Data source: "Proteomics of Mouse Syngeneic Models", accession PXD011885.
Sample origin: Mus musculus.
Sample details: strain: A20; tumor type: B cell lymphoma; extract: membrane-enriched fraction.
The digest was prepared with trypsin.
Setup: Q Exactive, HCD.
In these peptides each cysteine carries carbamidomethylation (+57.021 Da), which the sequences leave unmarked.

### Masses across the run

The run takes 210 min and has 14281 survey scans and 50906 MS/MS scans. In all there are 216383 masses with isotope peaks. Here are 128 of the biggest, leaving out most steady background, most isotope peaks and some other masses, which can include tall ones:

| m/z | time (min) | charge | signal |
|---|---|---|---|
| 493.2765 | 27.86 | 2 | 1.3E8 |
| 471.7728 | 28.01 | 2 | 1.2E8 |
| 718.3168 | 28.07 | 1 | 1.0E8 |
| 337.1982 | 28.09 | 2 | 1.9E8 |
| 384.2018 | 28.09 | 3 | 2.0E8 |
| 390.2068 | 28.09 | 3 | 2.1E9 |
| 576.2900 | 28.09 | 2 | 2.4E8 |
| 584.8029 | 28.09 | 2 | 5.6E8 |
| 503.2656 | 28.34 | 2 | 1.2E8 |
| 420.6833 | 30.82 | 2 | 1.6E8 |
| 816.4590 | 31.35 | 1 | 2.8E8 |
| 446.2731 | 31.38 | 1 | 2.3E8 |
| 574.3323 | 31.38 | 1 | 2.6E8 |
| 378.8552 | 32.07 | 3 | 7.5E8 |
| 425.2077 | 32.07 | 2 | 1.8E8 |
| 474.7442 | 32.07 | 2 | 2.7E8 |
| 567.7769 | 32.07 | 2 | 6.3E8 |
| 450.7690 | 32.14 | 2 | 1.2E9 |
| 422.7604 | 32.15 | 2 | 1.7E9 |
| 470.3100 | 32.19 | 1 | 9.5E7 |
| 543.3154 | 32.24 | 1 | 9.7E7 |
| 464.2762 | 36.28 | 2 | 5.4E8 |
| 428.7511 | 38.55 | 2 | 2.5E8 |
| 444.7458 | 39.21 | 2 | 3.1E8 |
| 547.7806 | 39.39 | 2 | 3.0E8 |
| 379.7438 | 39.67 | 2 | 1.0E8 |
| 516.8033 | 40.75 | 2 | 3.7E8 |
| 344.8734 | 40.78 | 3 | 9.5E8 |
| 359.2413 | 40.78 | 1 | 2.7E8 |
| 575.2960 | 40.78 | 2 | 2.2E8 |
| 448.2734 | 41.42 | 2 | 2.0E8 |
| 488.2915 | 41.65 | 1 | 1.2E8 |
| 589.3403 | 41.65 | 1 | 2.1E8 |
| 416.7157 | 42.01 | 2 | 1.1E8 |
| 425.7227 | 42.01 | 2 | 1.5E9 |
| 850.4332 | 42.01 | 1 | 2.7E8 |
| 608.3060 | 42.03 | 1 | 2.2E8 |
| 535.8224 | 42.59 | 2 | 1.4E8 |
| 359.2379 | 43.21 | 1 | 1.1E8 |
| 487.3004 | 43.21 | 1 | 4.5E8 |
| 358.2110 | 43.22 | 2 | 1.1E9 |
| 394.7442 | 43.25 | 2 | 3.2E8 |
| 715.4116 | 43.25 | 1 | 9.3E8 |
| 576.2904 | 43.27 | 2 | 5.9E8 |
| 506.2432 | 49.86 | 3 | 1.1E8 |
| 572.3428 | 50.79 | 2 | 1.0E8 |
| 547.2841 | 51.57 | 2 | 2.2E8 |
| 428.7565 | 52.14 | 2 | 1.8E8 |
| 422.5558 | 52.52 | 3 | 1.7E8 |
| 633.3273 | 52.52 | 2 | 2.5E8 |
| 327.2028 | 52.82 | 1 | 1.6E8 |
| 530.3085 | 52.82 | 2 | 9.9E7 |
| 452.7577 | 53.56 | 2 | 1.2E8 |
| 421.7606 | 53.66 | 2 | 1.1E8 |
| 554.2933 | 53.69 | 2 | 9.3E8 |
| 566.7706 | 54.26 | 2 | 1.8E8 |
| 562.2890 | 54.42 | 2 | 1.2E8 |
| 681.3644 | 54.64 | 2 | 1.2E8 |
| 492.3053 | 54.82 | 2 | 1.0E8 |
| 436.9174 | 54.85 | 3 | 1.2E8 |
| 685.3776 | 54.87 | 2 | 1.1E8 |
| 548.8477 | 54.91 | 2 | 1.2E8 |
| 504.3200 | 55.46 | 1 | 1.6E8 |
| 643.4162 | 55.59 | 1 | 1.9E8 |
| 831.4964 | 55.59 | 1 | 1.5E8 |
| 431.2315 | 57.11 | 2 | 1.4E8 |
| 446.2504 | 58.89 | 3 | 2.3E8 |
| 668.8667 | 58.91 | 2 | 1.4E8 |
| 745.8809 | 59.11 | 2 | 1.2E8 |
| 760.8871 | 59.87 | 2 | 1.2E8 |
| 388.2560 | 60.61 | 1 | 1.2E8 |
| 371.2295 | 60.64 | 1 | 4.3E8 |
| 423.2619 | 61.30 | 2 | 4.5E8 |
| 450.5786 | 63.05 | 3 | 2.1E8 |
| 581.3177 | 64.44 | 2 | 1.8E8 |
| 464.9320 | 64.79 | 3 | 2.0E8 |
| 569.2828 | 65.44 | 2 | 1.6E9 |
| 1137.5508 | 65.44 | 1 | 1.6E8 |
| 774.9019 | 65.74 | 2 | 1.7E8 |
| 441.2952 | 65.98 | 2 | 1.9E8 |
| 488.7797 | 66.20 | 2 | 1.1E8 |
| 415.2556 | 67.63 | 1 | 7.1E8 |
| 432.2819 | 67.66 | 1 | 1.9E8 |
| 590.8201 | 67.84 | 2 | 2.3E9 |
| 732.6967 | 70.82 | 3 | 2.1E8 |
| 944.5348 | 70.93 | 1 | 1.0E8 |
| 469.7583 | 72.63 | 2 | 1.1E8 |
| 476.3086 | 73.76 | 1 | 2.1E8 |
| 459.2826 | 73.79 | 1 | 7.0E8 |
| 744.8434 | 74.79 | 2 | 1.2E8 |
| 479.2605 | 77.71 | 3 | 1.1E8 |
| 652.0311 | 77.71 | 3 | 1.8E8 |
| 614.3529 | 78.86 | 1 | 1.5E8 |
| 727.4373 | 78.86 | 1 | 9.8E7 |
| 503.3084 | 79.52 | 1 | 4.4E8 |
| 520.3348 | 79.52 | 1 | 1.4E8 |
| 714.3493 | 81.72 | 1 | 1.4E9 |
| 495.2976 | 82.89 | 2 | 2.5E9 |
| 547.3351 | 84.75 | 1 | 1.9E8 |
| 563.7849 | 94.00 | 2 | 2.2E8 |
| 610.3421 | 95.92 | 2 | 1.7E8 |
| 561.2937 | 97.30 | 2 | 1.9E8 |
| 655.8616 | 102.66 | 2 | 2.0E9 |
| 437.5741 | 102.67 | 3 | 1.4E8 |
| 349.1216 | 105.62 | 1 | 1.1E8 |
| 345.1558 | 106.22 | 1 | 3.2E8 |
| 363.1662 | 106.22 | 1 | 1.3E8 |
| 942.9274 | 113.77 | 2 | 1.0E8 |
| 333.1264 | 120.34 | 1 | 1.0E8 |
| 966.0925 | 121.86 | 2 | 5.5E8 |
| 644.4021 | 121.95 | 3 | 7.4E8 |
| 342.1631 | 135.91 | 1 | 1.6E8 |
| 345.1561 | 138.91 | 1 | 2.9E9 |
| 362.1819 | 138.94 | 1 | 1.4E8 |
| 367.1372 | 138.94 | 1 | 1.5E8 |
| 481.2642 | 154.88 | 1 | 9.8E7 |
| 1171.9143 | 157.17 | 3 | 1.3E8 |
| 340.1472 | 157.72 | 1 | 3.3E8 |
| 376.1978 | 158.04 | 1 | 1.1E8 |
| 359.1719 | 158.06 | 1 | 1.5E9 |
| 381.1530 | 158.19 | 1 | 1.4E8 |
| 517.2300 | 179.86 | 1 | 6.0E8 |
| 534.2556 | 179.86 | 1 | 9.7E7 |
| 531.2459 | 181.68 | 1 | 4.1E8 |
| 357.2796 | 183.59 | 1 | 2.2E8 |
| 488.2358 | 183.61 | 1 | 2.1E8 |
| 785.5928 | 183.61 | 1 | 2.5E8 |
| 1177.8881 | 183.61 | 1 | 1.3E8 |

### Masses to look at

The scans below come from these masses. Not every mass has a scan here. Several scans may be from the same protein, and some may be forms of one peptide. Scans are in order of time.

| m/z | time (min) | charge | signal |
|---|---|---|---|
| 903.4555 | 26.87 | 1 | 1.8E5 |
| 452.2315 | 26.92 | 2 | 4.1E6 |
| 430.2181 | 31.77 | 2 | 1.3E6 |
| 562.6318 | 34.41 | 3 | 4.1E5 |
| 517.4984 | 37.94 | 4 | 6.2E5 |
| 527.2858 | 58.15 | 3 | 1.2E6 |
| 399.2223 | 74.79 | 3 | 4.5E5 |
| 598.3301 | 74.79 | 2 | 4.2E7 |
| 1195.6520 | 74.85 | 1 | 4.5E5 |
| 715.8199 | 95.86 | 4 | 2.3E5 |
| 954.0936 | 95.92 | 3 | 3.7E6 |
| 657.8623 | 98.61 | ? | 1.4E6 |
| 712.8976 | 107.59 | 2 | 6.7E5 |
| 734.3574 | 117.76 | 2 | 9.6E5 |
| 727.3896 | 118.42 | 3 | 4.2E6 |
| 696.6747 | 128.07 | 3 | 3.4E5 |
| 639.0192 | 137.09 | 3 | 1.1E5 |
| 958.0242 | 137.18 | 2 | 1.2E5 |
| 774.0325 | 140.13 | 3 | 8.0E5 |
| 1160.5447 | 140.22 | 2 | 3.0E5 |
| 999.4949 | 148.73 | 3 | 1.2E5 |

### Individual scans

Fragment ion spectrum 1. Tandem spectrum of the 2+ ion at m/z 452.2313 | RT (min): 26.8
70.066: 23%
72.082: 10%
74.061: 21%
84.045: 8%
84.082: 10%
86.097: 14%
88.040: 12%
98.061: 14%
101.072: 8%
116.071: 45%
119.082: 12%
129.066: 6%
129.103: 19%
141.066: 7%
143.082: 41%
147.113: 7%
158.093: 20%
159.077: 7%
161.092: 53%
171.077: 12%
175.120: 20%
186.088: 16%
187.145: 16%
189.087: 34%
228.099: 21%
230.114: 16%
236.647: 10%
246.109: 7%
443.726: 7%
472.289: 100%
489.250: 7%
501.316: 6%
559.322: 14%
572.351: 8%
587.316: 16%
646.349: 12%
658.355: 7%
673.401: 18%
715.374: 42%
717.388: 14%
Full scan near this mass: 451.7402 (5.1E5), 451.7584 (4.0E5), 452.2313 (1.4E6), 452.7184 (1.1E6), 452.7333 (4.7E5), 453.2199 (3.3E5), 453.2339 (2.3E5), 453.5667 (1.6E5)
Call: STGADPVTR
Conf.: 99%
Not ruled out: nothing close
Source protein: a variant or close relative of MLV-related proviral Env polyprotein (P10404)
Peaks accounted for: 70.066 imm. P, 72.082 imm. V, 74.061 imm. T, 88.040 imm. D, 101.072 internal-GA-CO, 129.066 internal-GA, 141.066 internal-TG-H2O, 158.093 y(1)-NH3, 159.077 internal-TG, 161.092 a(2), 171.077 b(2)-H2O, 175.120 y(1), 189.087 b(2), 228.099 b(3)-H2O, 230.114 internal-TGA, 236.647 y(4)(2+), 246.109 b(3), 472.289 y(4), 587.316 y(5), 658.355 y(6), 715.374 y(7)

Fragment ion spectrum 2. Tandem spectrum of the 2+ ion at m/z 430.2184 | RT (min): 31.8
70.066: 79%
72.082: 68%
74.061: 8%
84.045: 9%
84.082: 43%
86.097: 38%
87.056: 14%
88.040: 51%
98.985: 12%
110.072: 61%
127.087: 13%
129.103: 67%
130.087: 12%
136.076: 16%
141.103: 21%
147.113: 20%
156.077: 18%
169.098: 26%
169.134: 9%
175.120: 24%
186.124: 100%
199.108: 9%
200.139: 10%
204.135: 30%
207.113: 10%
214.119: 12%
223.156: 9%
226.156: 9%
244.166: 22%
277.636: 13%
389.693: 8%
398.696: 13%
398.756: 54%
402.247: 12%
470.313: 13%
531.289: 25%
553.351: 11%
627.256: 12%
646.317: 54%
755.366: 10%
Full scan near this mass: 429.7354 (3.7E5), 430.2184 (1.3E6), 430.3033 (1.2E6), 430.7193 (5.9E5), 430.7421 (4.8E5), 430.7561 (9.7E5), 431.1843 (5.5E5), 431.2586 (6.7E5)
Call: NVDENIR
Conf.: 98%
Not ruled out: nothing close
Source protein: Pinin (Pnn, O35691)
Peaks accounted for: 72.082 imm. V, 84.045 imm. E-H2O, 86.097 imm. L/I, 87.056 a(1), 88.040 imm. D, 175.120 y(1), 186.124 a(2), 214.119 b(2), 402.247 y(3), 531.289 y(4), 646.317 y(5)

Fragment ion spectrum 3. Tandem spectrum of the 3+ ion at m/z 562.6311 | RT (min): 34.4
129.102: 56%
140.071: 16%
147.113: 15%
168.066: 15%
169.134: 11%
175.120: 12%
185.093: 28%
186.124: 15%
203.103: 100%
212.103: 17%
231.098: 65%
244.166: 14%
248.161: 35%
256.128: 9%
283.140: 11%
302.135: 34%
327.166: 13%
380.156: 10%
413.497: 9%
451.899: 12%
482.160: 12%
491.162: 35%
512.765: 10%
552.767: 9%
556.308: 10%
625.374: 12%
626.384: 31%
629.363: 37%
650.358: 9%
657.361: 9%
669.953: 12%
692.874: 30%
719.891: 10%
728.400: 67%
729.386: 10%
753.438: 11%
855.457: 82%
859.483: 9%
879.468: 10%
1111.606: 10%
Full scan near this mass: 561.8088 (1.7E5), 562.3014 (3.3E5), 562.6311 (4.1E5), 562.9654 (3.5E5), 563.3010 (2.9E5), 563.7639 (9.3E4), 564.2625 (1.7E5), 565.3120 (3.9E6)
Call: TEAATTAGKPEPNAVTK
Conf.: 99%
Not ruled out: nothing close
Source protein: Microtubule-associated protein 4 (Map4, P27546)
Peaks accounted for: 129.102 y(1)-H2O, 147.113 y(1), 186.124 internal-GK, 203.103 a(2), 212.103 internal-PN, 231.098 b(2), 248.161 y(2), 283.140 internal-PNA, 302.135 b(3), 556.308 y(11)(2+), 629.363 y(6), 657.361 y(13)(2+), 692.874 y(14)(2+), 719.891 y(15)-NH3(2+), 728.400 y(15)(2+), 855.457 y(8), 1111.606 y(11)

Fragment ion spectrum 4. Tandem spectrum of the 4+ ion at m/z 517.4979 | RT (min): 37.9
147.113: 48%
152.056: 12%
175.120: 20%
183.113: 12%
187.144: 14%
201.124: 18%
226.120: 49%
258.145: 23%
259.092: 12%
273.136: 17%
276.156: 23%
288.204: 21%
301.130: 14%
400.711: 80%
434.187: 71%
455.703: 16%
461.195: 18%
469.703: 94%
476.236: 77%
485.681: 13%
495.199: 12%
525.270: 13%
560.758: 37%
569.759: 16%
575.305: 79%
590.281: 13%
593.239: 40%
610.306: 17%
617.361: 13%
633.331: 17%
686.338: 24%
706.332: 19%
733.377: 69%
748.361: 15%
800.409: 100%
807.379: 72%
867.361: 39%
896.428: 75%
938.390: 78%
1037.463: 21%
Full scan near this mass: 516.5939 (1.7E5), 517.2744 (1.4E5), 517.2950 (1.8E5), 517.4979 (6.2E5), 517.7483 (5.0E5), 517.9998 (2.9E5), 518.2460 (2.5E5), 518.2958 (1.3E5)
Call: KGHEENGDAVTEPQVAEEK
Conf.: 99%
Not ruled out: nothing close
Source protein: ATP-binding cassette sub-family F member 2 (Abcf2, Q99LE6)
Peaks accounted for: 147.113 y(1), 183.113 internal-VT-H2O, 201.124 internal-VT, 226.120 internal-PQ, 258.145 y(2)-H2O, 259.092 internal-EE, 276.156 y(2), 400.711 y(7)(2+), 434.187 b(8)(2+), 461.195 b(9)-NH3(2+), 469.703 b(9)(2+), 476.236 y(4), 525.270 internal-PQVAE, 560.758 b(11)-H2O(2+), 569.759 b(11)(2+), 575.305 y(5), 686.338 y(6)-NH3, 800.409 y(7), 867.361 b(8), 938.390 b(9), 1037.463 b(10)

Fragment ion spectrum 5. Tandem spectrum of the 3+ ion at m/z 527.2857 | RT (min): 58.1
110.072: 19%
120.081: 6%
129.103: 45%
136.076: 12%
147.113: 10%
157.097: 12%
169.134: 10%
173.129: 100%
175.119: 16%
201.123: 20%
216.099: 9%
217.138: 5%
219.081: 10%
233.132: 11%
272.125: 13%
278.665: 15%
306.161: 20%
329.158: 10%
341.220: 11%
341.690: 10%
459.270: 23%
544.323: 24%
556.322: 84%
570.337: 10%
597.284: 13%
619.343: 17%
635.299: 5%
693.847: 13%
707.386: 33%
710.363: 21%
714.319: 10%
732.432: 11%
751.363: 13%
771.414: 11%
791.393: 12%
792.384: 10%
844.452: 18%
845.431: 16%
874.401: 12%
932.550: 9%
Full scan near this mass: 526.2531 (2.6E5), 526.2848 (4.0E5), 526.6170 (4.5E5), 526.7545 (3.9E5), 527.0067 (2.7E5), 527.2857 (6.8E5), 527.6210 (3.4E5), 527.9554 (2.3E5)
Call: MLSHQLVSQPGLNR
Conf.: 90%
Not ruled out: nothing close
Source protein: Mitogen-activated protein kinase kinase kinase kinase 1 (Map4k1, P70218)
Peaks accounted for: 110.072 imm. H, 175.119 y(1), 217.138 a(2), 278.665 y(5)(2+), 341.220 internal-QLV, 459.270 y(4), 556.322 y(5), 597.284 b(5), 710.363 b(6), 771.414 y(7)

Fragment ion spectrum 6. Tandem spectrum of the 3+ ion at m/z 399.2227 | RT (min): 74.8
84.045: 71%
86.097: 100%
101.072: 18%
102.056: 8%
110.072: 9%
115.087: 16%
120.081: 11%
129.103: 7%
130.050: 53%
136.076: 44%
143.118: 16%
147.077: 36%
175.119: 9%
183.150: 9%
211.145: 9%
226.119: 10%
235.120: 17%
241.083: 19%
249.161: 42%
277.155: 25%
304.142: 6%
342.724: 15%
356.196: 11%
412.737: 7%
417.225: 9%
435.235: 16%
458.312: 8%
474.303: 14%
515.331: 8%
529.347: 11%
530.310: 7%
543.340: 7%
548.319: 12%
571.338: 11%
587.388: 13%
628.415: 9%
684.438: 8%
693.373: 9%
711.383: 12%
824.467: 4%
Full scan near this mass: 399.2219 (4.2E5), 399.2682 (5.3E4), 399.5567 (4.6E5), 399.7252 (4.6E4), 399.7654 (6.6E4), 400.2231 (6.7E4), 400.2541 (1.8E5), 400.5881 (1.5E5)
Call: IYLPHSLPQQ
Conf.: 90%
Not ruled out: nothing close
Source protein: ATP synthase F(0) complex subunit 8 (Mtatp8, P03930)
Peaks accounted for: 84.045 imm. Q-NH3, 86.097 imm. L/I, 101.072 imm. Q, 110.072 imm. H, 130.050 y(1)-NH3, 136.076 imm. Y, 147.077 y(1), 183.150 internal-LP-CO, 211.145 internal-LP, 226.119 internal-PQ, 235.120 internal-PH, 249.161 a(2), 277.155 b(2), 356.196 b(6)(2+), 412.737 b(7)(2+), 435.235 internal-LPHS, 693.373 b(6)-H2O, 711.383 b(6), 824.467 b(7)

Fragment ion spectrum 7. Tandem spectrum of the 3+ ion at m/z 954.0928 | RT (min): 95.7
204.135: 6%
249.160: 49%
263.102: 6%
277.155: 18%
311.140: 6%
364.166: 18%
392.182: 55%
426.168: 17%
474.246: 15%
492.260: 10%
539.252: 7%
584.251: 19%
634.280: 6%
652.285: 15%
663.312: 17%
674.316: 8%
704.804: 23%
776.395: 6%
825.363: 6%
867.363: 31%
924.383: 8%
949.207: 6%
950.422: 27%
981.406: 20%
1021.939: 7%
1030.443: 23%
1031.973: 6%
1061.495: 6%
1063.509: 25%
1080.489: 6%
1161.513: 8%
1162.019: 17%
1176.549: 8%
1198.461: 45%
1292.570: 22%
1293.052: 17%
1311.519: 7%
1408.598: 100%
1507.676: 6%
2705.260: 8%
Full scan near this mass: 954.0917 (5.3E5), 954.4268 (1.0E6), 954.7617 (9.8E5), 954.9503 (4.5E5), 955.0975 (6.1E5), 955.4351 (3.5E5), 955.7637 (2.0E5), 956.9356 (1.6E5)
Call: LYDFYVCPGHTVPIGCGGPGEGYCGK
Conf.: 99%
Not ruled out: nothing close
Source protein: a variant or close relative of MLV-related proviral Env polyprotein (P10404)
Peaks accounted for: 204.135 y(2), 249.160 a(2), 263.102 internal-DF, 277.155 b(2), 311.140 internal-FY, 364.166 y(3), 392.182 b(3), 426.168 internal-YDF, 492.260 internal-PGHTV, 539.252 b(4), 584.251 y(5), 704.804 y(14)(2+), 867.363 y(8), 924.383 y(9), 950.422 y(19)(2+), 981.406 y(10), 1021.939 y(20)-NH3(2+), 1030.443 y(20)(2+), 1161.513 y(22)(2+), 1162.019 y(22)(2+) iso1, 1198.461 y(12), 1292.570 y(24)(2+), 1408.598 y(14), 1507.676 y(15)

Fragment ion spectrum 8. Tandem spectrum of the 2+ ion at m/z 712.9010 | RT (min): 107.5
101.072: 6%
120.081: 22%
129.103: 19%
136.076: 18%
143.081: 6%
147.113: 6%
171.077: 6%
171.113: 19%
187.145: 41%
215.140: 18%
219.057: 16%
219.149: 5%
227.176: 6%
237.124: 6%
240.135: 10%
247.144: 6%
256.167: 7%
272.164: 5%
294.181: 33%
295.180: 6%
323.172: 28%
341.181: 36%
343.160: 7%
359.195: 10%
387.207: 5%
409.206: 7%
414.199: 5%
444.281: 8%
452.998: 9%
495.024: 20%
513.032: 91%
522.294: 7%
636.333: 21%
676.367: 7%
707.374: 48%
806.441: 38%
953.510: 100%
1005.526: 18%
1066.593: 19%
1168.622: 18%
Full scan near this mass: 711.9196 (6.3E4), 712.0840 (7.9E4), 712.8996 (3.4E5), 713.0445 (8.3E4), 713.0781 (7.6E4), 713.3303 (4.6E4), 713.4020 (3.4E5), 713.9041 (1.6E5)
Call: LGSTIFVANLDFK
Conf.: 90%
Not ruled out: nothing close
Source protein: Myelin expression factor 2 (Myef2, Q8C854)
Peaks accounted for: 120.081 imm. F, 129.103 y(1)-H2O, 147.113 y(1), 171.113 b(2), 187.145 internal-TI-CO, 215.140 internal-TI, 219.149 internal-FV-CO, 240.135 b(3)-H2O, 247.144 internal-FV, 294.181 y(2), 341.181 b(4)-H2O, 343.160 internal-NLD, 359.195 b(4), 409.206 y(3), 414.199 internal-ANLD, 522.294 y(4), 636.333 y(5), 707.374 y(6), 806.441 y(7), 953.510 y(8), 1066.593 y(9)

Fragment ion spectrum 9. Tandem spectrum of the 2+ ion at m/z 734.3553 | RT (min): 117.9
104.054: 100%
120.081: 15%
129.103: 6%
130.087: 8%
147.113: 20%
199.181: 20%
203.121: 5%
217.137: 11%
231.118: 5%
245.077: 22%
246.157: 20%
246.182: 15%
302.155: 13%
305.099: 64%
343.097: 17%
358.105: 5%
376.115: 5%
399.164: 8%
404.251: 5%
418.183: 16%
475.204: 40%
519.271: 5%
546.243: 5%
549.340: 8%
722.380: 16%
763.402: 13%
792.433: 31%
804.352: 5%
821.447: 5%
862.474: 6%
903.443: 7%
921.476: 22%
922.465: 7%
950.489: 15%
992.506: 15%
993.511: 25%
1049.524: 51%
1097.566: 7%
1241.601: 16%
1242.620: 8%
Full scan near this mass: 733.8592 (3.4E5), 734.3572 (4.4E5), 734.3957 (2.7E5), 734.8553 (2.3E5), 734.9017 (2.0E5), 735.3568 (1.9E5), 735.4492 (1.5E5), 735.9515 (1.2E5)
Call: EDMVMVLMDGSLK
Conf.: 99%
Not ruled out: nothing close
Source protein: Mitogen-activated protein kinase kinase kinase kinase 1 (Map4k1, P70218)
Peaks accounted for: 104.054 imm. M, 129.103 y(1)-H2O, 130.087 y(1)-NH3, 147.113 y(1), 245.077 b(2), 358.105 b(3)-H2O, 376.115 b(3), 404.251 y(4), 519.271 y(5), 763.402 y(7), 862.474 y(8), 993.511 y(9)
Probable second peptide in the scan: LLGSFEVFITDAR (2+, m/z 734.40): 246.157 y(2), 722.380 y(6), 821.447 y(7), 950.489 y(8), 1097.566 y(9)

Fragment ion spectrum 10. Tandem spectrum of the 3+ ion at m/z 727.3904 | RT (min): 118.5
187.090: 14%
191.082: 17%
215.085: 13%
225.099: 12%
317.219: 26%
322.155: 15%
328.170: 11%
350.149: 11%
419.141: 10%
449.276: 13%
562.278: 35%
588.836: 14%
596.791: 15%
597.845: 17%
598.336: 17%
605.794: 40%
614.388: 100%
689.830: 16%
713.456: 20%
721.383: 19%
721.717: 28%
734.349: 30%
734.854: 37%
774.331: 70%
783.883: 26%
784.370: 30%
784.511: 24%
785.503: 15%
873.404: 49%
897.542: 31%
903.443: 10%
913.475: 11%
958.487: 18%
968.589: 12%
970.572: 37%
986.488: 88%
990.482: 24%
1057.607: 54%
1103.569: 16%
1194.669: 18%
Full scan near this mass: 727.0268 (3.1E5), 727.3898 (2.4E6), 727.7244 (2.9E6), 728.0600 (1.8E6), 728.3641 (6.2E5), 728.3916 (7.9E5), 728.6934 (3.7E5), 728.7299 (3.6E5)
Call: LSFIGTPYWM[Oxidation]APEVAAVALK
Conf.: 60%
Not ruled out: nothing close
Source protein: Mitogen-activated protein kinase kinase kinase kinase 1 (Map4k1, P70218), if the peptide is right
Peaks accounted for: 449.276 y(9)(2+), 721.383 precursor-H2O(3+), 721.717 precursor-NH3(3+), 897.542 y(9), 968.589 y(10)

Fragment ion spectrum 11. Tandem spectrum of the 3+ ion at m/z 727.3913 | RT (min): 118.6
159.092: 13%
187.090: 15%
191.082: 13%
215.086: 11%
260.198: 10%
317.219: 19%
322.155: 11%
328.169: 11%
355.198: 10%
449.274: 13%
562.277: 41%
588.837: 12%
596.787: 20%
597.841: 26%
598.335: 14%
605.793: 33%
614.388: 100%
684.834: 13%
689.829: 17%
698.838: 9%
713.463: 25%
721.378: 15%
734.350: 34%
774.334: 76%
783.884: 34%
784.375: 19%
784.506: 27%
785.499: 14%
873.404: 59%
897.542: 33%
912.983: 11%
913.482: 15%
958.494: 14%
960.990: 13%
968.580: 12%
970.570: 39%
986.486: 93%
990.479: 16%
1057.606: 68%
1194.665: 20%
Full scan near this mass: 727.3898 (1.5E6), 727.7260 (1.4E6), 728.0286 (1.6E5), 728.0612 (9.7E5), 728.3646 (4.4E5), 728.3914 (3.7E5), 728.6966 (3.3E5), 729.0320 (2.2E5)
Call: LSFIGTPYWM[Oxidation]APEVAAVALK
Conf.: 60%
Not ruled out: nothing close
Source protein: Mitogen-activated protein kinase kinase kinase kinase 1 (Map4k1, P70218), if the peptide is right
Peaks accounted for: 159.092 imm. W, 260.198 y(2), 449.274 y(9)(2+), 721.378 precursor-H2O(3+), 897.542 y(9), 968.580 y(10)

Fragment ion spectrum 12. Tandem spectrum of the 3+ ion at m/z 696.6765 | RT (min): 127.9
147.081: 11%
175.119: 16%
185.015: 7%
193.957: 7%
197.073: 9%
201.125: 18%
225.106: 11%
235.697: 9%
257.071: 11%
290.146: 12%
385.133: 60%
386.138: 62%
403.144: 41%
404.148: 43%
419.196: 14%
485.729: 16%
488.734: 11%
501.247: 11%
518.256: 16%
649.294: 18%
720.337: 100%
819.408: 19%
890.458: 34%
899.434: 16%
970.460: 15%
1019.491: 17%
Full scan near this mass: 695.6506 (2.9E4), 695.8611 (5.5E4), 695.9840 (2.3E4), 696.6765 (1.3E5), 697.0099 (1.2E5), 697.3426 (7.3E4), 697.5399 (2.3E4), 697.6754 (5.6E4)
Call: TPEIPMTEAVEAVAMVEDR
Conf.: 99%
Not ruled out: nothing close
Source protein: Mitogen-activated protein kinase kinase kinase kinase 1 (Map4k1, P70218)
Peaks accounted for: 175.119 y(1), 290.146 y(2), 419.196 y(3), 501.247 y(9)-H2O(2+), 518.256 y(4), 649.294 y(5), 720.337 y(6), 819.408 y(7), 890.458 y(8), 899.434 b(8), 970.460 b(9), 1019.491 y(9)

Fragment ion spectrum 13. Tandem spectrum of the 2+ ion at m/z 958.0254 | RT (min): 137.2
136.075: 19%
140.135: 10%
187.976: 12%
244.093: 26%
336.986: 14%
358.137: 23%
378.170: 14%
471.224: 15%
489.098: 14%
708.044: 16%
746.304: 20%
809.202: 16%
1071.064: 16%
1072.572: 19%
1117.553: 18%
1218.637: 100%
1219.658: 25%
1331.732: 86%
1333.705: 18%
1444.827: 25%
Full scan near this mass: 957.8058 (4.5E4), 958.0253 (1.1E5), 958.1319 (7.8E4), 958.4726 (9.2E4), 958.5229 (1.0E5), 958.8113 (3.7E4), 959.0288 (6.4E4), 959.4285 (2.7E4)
Call: DQNLLLGAEEGIFILNR
Conf.: 90%
Not ruled out: nothing close
Source protein: Mitogen-activated protein kinase kinase kinase kinase 1 (Map4k1, P70218)
Peaks accounted for: 244.093 b(2), 358.137 b(3), 471.224 b(4), 1072.572 y(9)-H2O, 1218.637 y(11), 1331.732 y(12), 1444.827 y(13)

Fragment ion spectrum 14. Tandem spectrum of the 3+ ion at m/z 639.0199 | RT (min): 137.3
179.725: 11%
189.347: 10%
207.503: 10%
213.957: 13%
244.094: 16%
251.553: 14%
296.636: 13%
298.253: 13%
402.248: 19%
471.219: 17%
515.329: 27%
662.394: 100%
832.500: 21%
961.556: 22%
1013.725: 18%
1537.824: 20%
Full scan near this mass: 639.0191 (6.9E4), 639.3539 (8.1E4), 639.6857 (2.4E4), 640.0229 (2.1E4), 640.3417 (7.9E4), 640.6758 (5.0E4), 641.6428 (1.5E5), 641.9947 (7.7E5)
Call: DQNLLLGAEEGIFILNR
Conf.: 90%
Not ruled out: nothing close
Source protein: Mitogen-activated protein kinase kinase kinase kinase 1 (Map4k1, P70218)
Peaks accounted for: 244.094 b(2), 402.248 y(3), 471.219 b(4), 515.329 y(4), 662.394 y(5), 832.500 y(7), 961.556 y(8)

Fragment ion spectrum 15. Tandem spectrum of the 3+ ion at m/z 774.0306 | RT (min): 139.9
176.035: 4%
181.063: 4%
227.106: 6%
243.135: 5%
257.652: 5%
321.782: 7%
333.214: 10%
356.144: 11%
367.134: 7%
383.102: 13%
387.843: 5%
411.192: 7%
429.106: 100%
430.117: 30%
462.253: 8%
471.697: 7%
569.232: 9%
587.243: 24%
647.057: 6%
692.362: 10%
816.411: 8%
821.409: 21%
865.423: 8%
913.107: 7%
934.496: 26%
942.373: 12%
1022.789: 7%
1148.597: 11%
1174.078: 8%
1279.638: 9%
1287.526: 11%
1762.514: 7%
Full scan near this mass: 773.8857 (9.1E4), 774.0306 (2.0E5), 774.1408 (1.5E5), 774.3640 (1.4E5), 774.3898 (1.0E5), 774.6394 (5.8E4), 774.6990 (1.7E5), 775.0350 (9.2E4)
Call: QQDSQPEEVMDVLEMVESVK
Conf.: 99%
Not ruled out: nothing close
Source protein: Pinin (Pnn, O35691)
Peaks accounted for: 333.214 y(3), 356.144 internal-PEE, 462.253 y(4), 569.232 b(5)-H2O, 587.243 b(5), 692.362 y(6), 821.409 y(7), 934.496 y(8), 942.373 b(8), 1148.597 y(10), 1279.638 y(11), 1287.526 b(11)

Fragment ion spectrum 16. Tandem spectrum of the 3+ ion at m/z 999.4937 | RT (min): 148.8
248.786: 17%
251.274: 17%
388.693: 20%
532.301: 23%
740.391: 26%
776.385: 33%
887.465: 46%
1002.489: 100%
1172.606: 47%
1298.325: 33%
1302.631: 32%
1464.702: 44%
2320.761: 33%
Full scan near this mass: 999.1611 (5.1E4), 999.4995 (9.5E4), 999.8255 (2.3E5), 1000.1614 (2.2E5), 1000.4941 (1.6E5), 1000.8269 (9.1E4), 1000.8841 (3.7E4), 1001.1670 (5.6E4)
Call: ATLEEEFTLSTGVLGAGPEGFLGVEQTDK with an M+1 precursor
Conf.: 25%
Not ruled out: TLSSSTQASLEIDSLFEAIDFYTSITR with an M+1 precursor (confidence 25%)
More than one sequence is compatible with the scan.
Source protein: Nucleolar protein 11 (Nol11, Q8BJW5), if the peptide is right
Peaks accounted for (first sequence): 388.693 y(7)(2+), 776.385 y(7), 887.465 y(18)(2+), 1302.631 y(12)-NH3

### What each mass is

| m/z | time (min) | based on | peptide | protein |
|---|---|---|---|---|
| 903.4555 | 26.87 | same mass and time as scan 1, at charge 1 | STGADPVTR | a variant or close relative of MLV-related proviral Env polyprotein (P10404) |
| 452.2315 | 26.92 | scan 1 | STGADPVTR | a variant or close relative of MLV-related proviral Env polyprotein (P10404) |
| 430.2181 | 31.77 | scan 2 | NVDENIR | Pnn |
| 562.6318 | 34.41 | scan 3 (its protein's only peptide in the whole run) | TEAATTAGKPEPNAVTK | Map4 (rests on one peptide) |
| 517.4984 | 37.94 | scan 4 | KGHEENGDAVTEPQVAEEK | Abcf2 |
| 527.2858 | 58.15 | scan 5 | MLSHQLVSQPGLNR | Map4k1 |
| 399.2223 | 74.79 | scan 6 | IYLPHSLPQQ | Mtatp8 |
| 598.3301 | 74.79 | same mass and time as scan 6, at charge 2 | IYLPHSLPQQ | Mtatp8 |
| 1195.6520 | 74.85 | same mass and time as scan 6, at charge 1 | IYLPHSLPQQ | Mtatp8 |
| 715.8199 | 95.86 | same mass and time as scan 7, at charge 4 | LYDFYVCPGHTVPIGCGGPGEGYCGK | a variant or close relative of MLV-related proviral Env polyprotein (P10404) |
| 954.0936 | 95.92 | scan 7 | LYDFYVCPGHTVPIGCGGPGEGYCGK | a variant or close relative of MLV-related proviral Env polyprotein (P10404) |
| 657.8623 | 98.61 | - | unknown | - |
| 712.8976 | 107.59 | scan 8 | LGSTIFVANLDFK | Myef2 |
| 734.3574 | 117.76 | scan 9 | EDMVMVLMDGSLK | Map4k1 |
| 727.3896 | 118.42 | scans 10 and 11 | LSFIGTPYWM[Oxidation]APEVAAVALK (uncertain) | Map4k1, if the peptide is right |
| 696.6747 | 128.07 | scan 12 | TPEIPMTEAVEAVAMVEDR | Map4k1 |
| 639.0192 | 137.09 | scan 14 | DQNLLLGAEEGIFILNR | Map4k1 |
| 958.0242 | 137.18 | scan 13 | DQNLLLGAEEGIFILNR | Map4k1 |
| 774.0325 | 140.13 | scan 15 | QQDSQPEEVMDVLEMVESVK | Pnn |
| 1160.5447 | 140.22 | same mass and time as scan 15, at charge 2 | QQDSQPEEVMDVLEMVESVK | Pnn |
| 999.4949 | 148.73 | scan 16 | ATLEEEFTLSTGVLGAGPEGFLGVEQTDK with an M+1 precursor (only a guess) | Nol11, if the peptide is right |

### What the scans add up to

- Scans 1 and 7: 2 peptides of MLV-related proviral Env polyprotein (P10404) or of its close relatives.
- Scans 2 and 15: 2 peptides of Pinin (Pnn, O35691). These scans cover residues 21-27 and 377-396 of its 725 residues.
- Scans 5, 9, 12, 13 and 14: 4 peptides of Mitogen-activated protein kinase kinase kinase kinase 1 (Map4k1, P70218). These scans cover residues 268-281, 517-533, 724-736 and 750-768 of its 827 residues. Scans 10 and 11 may belong here too.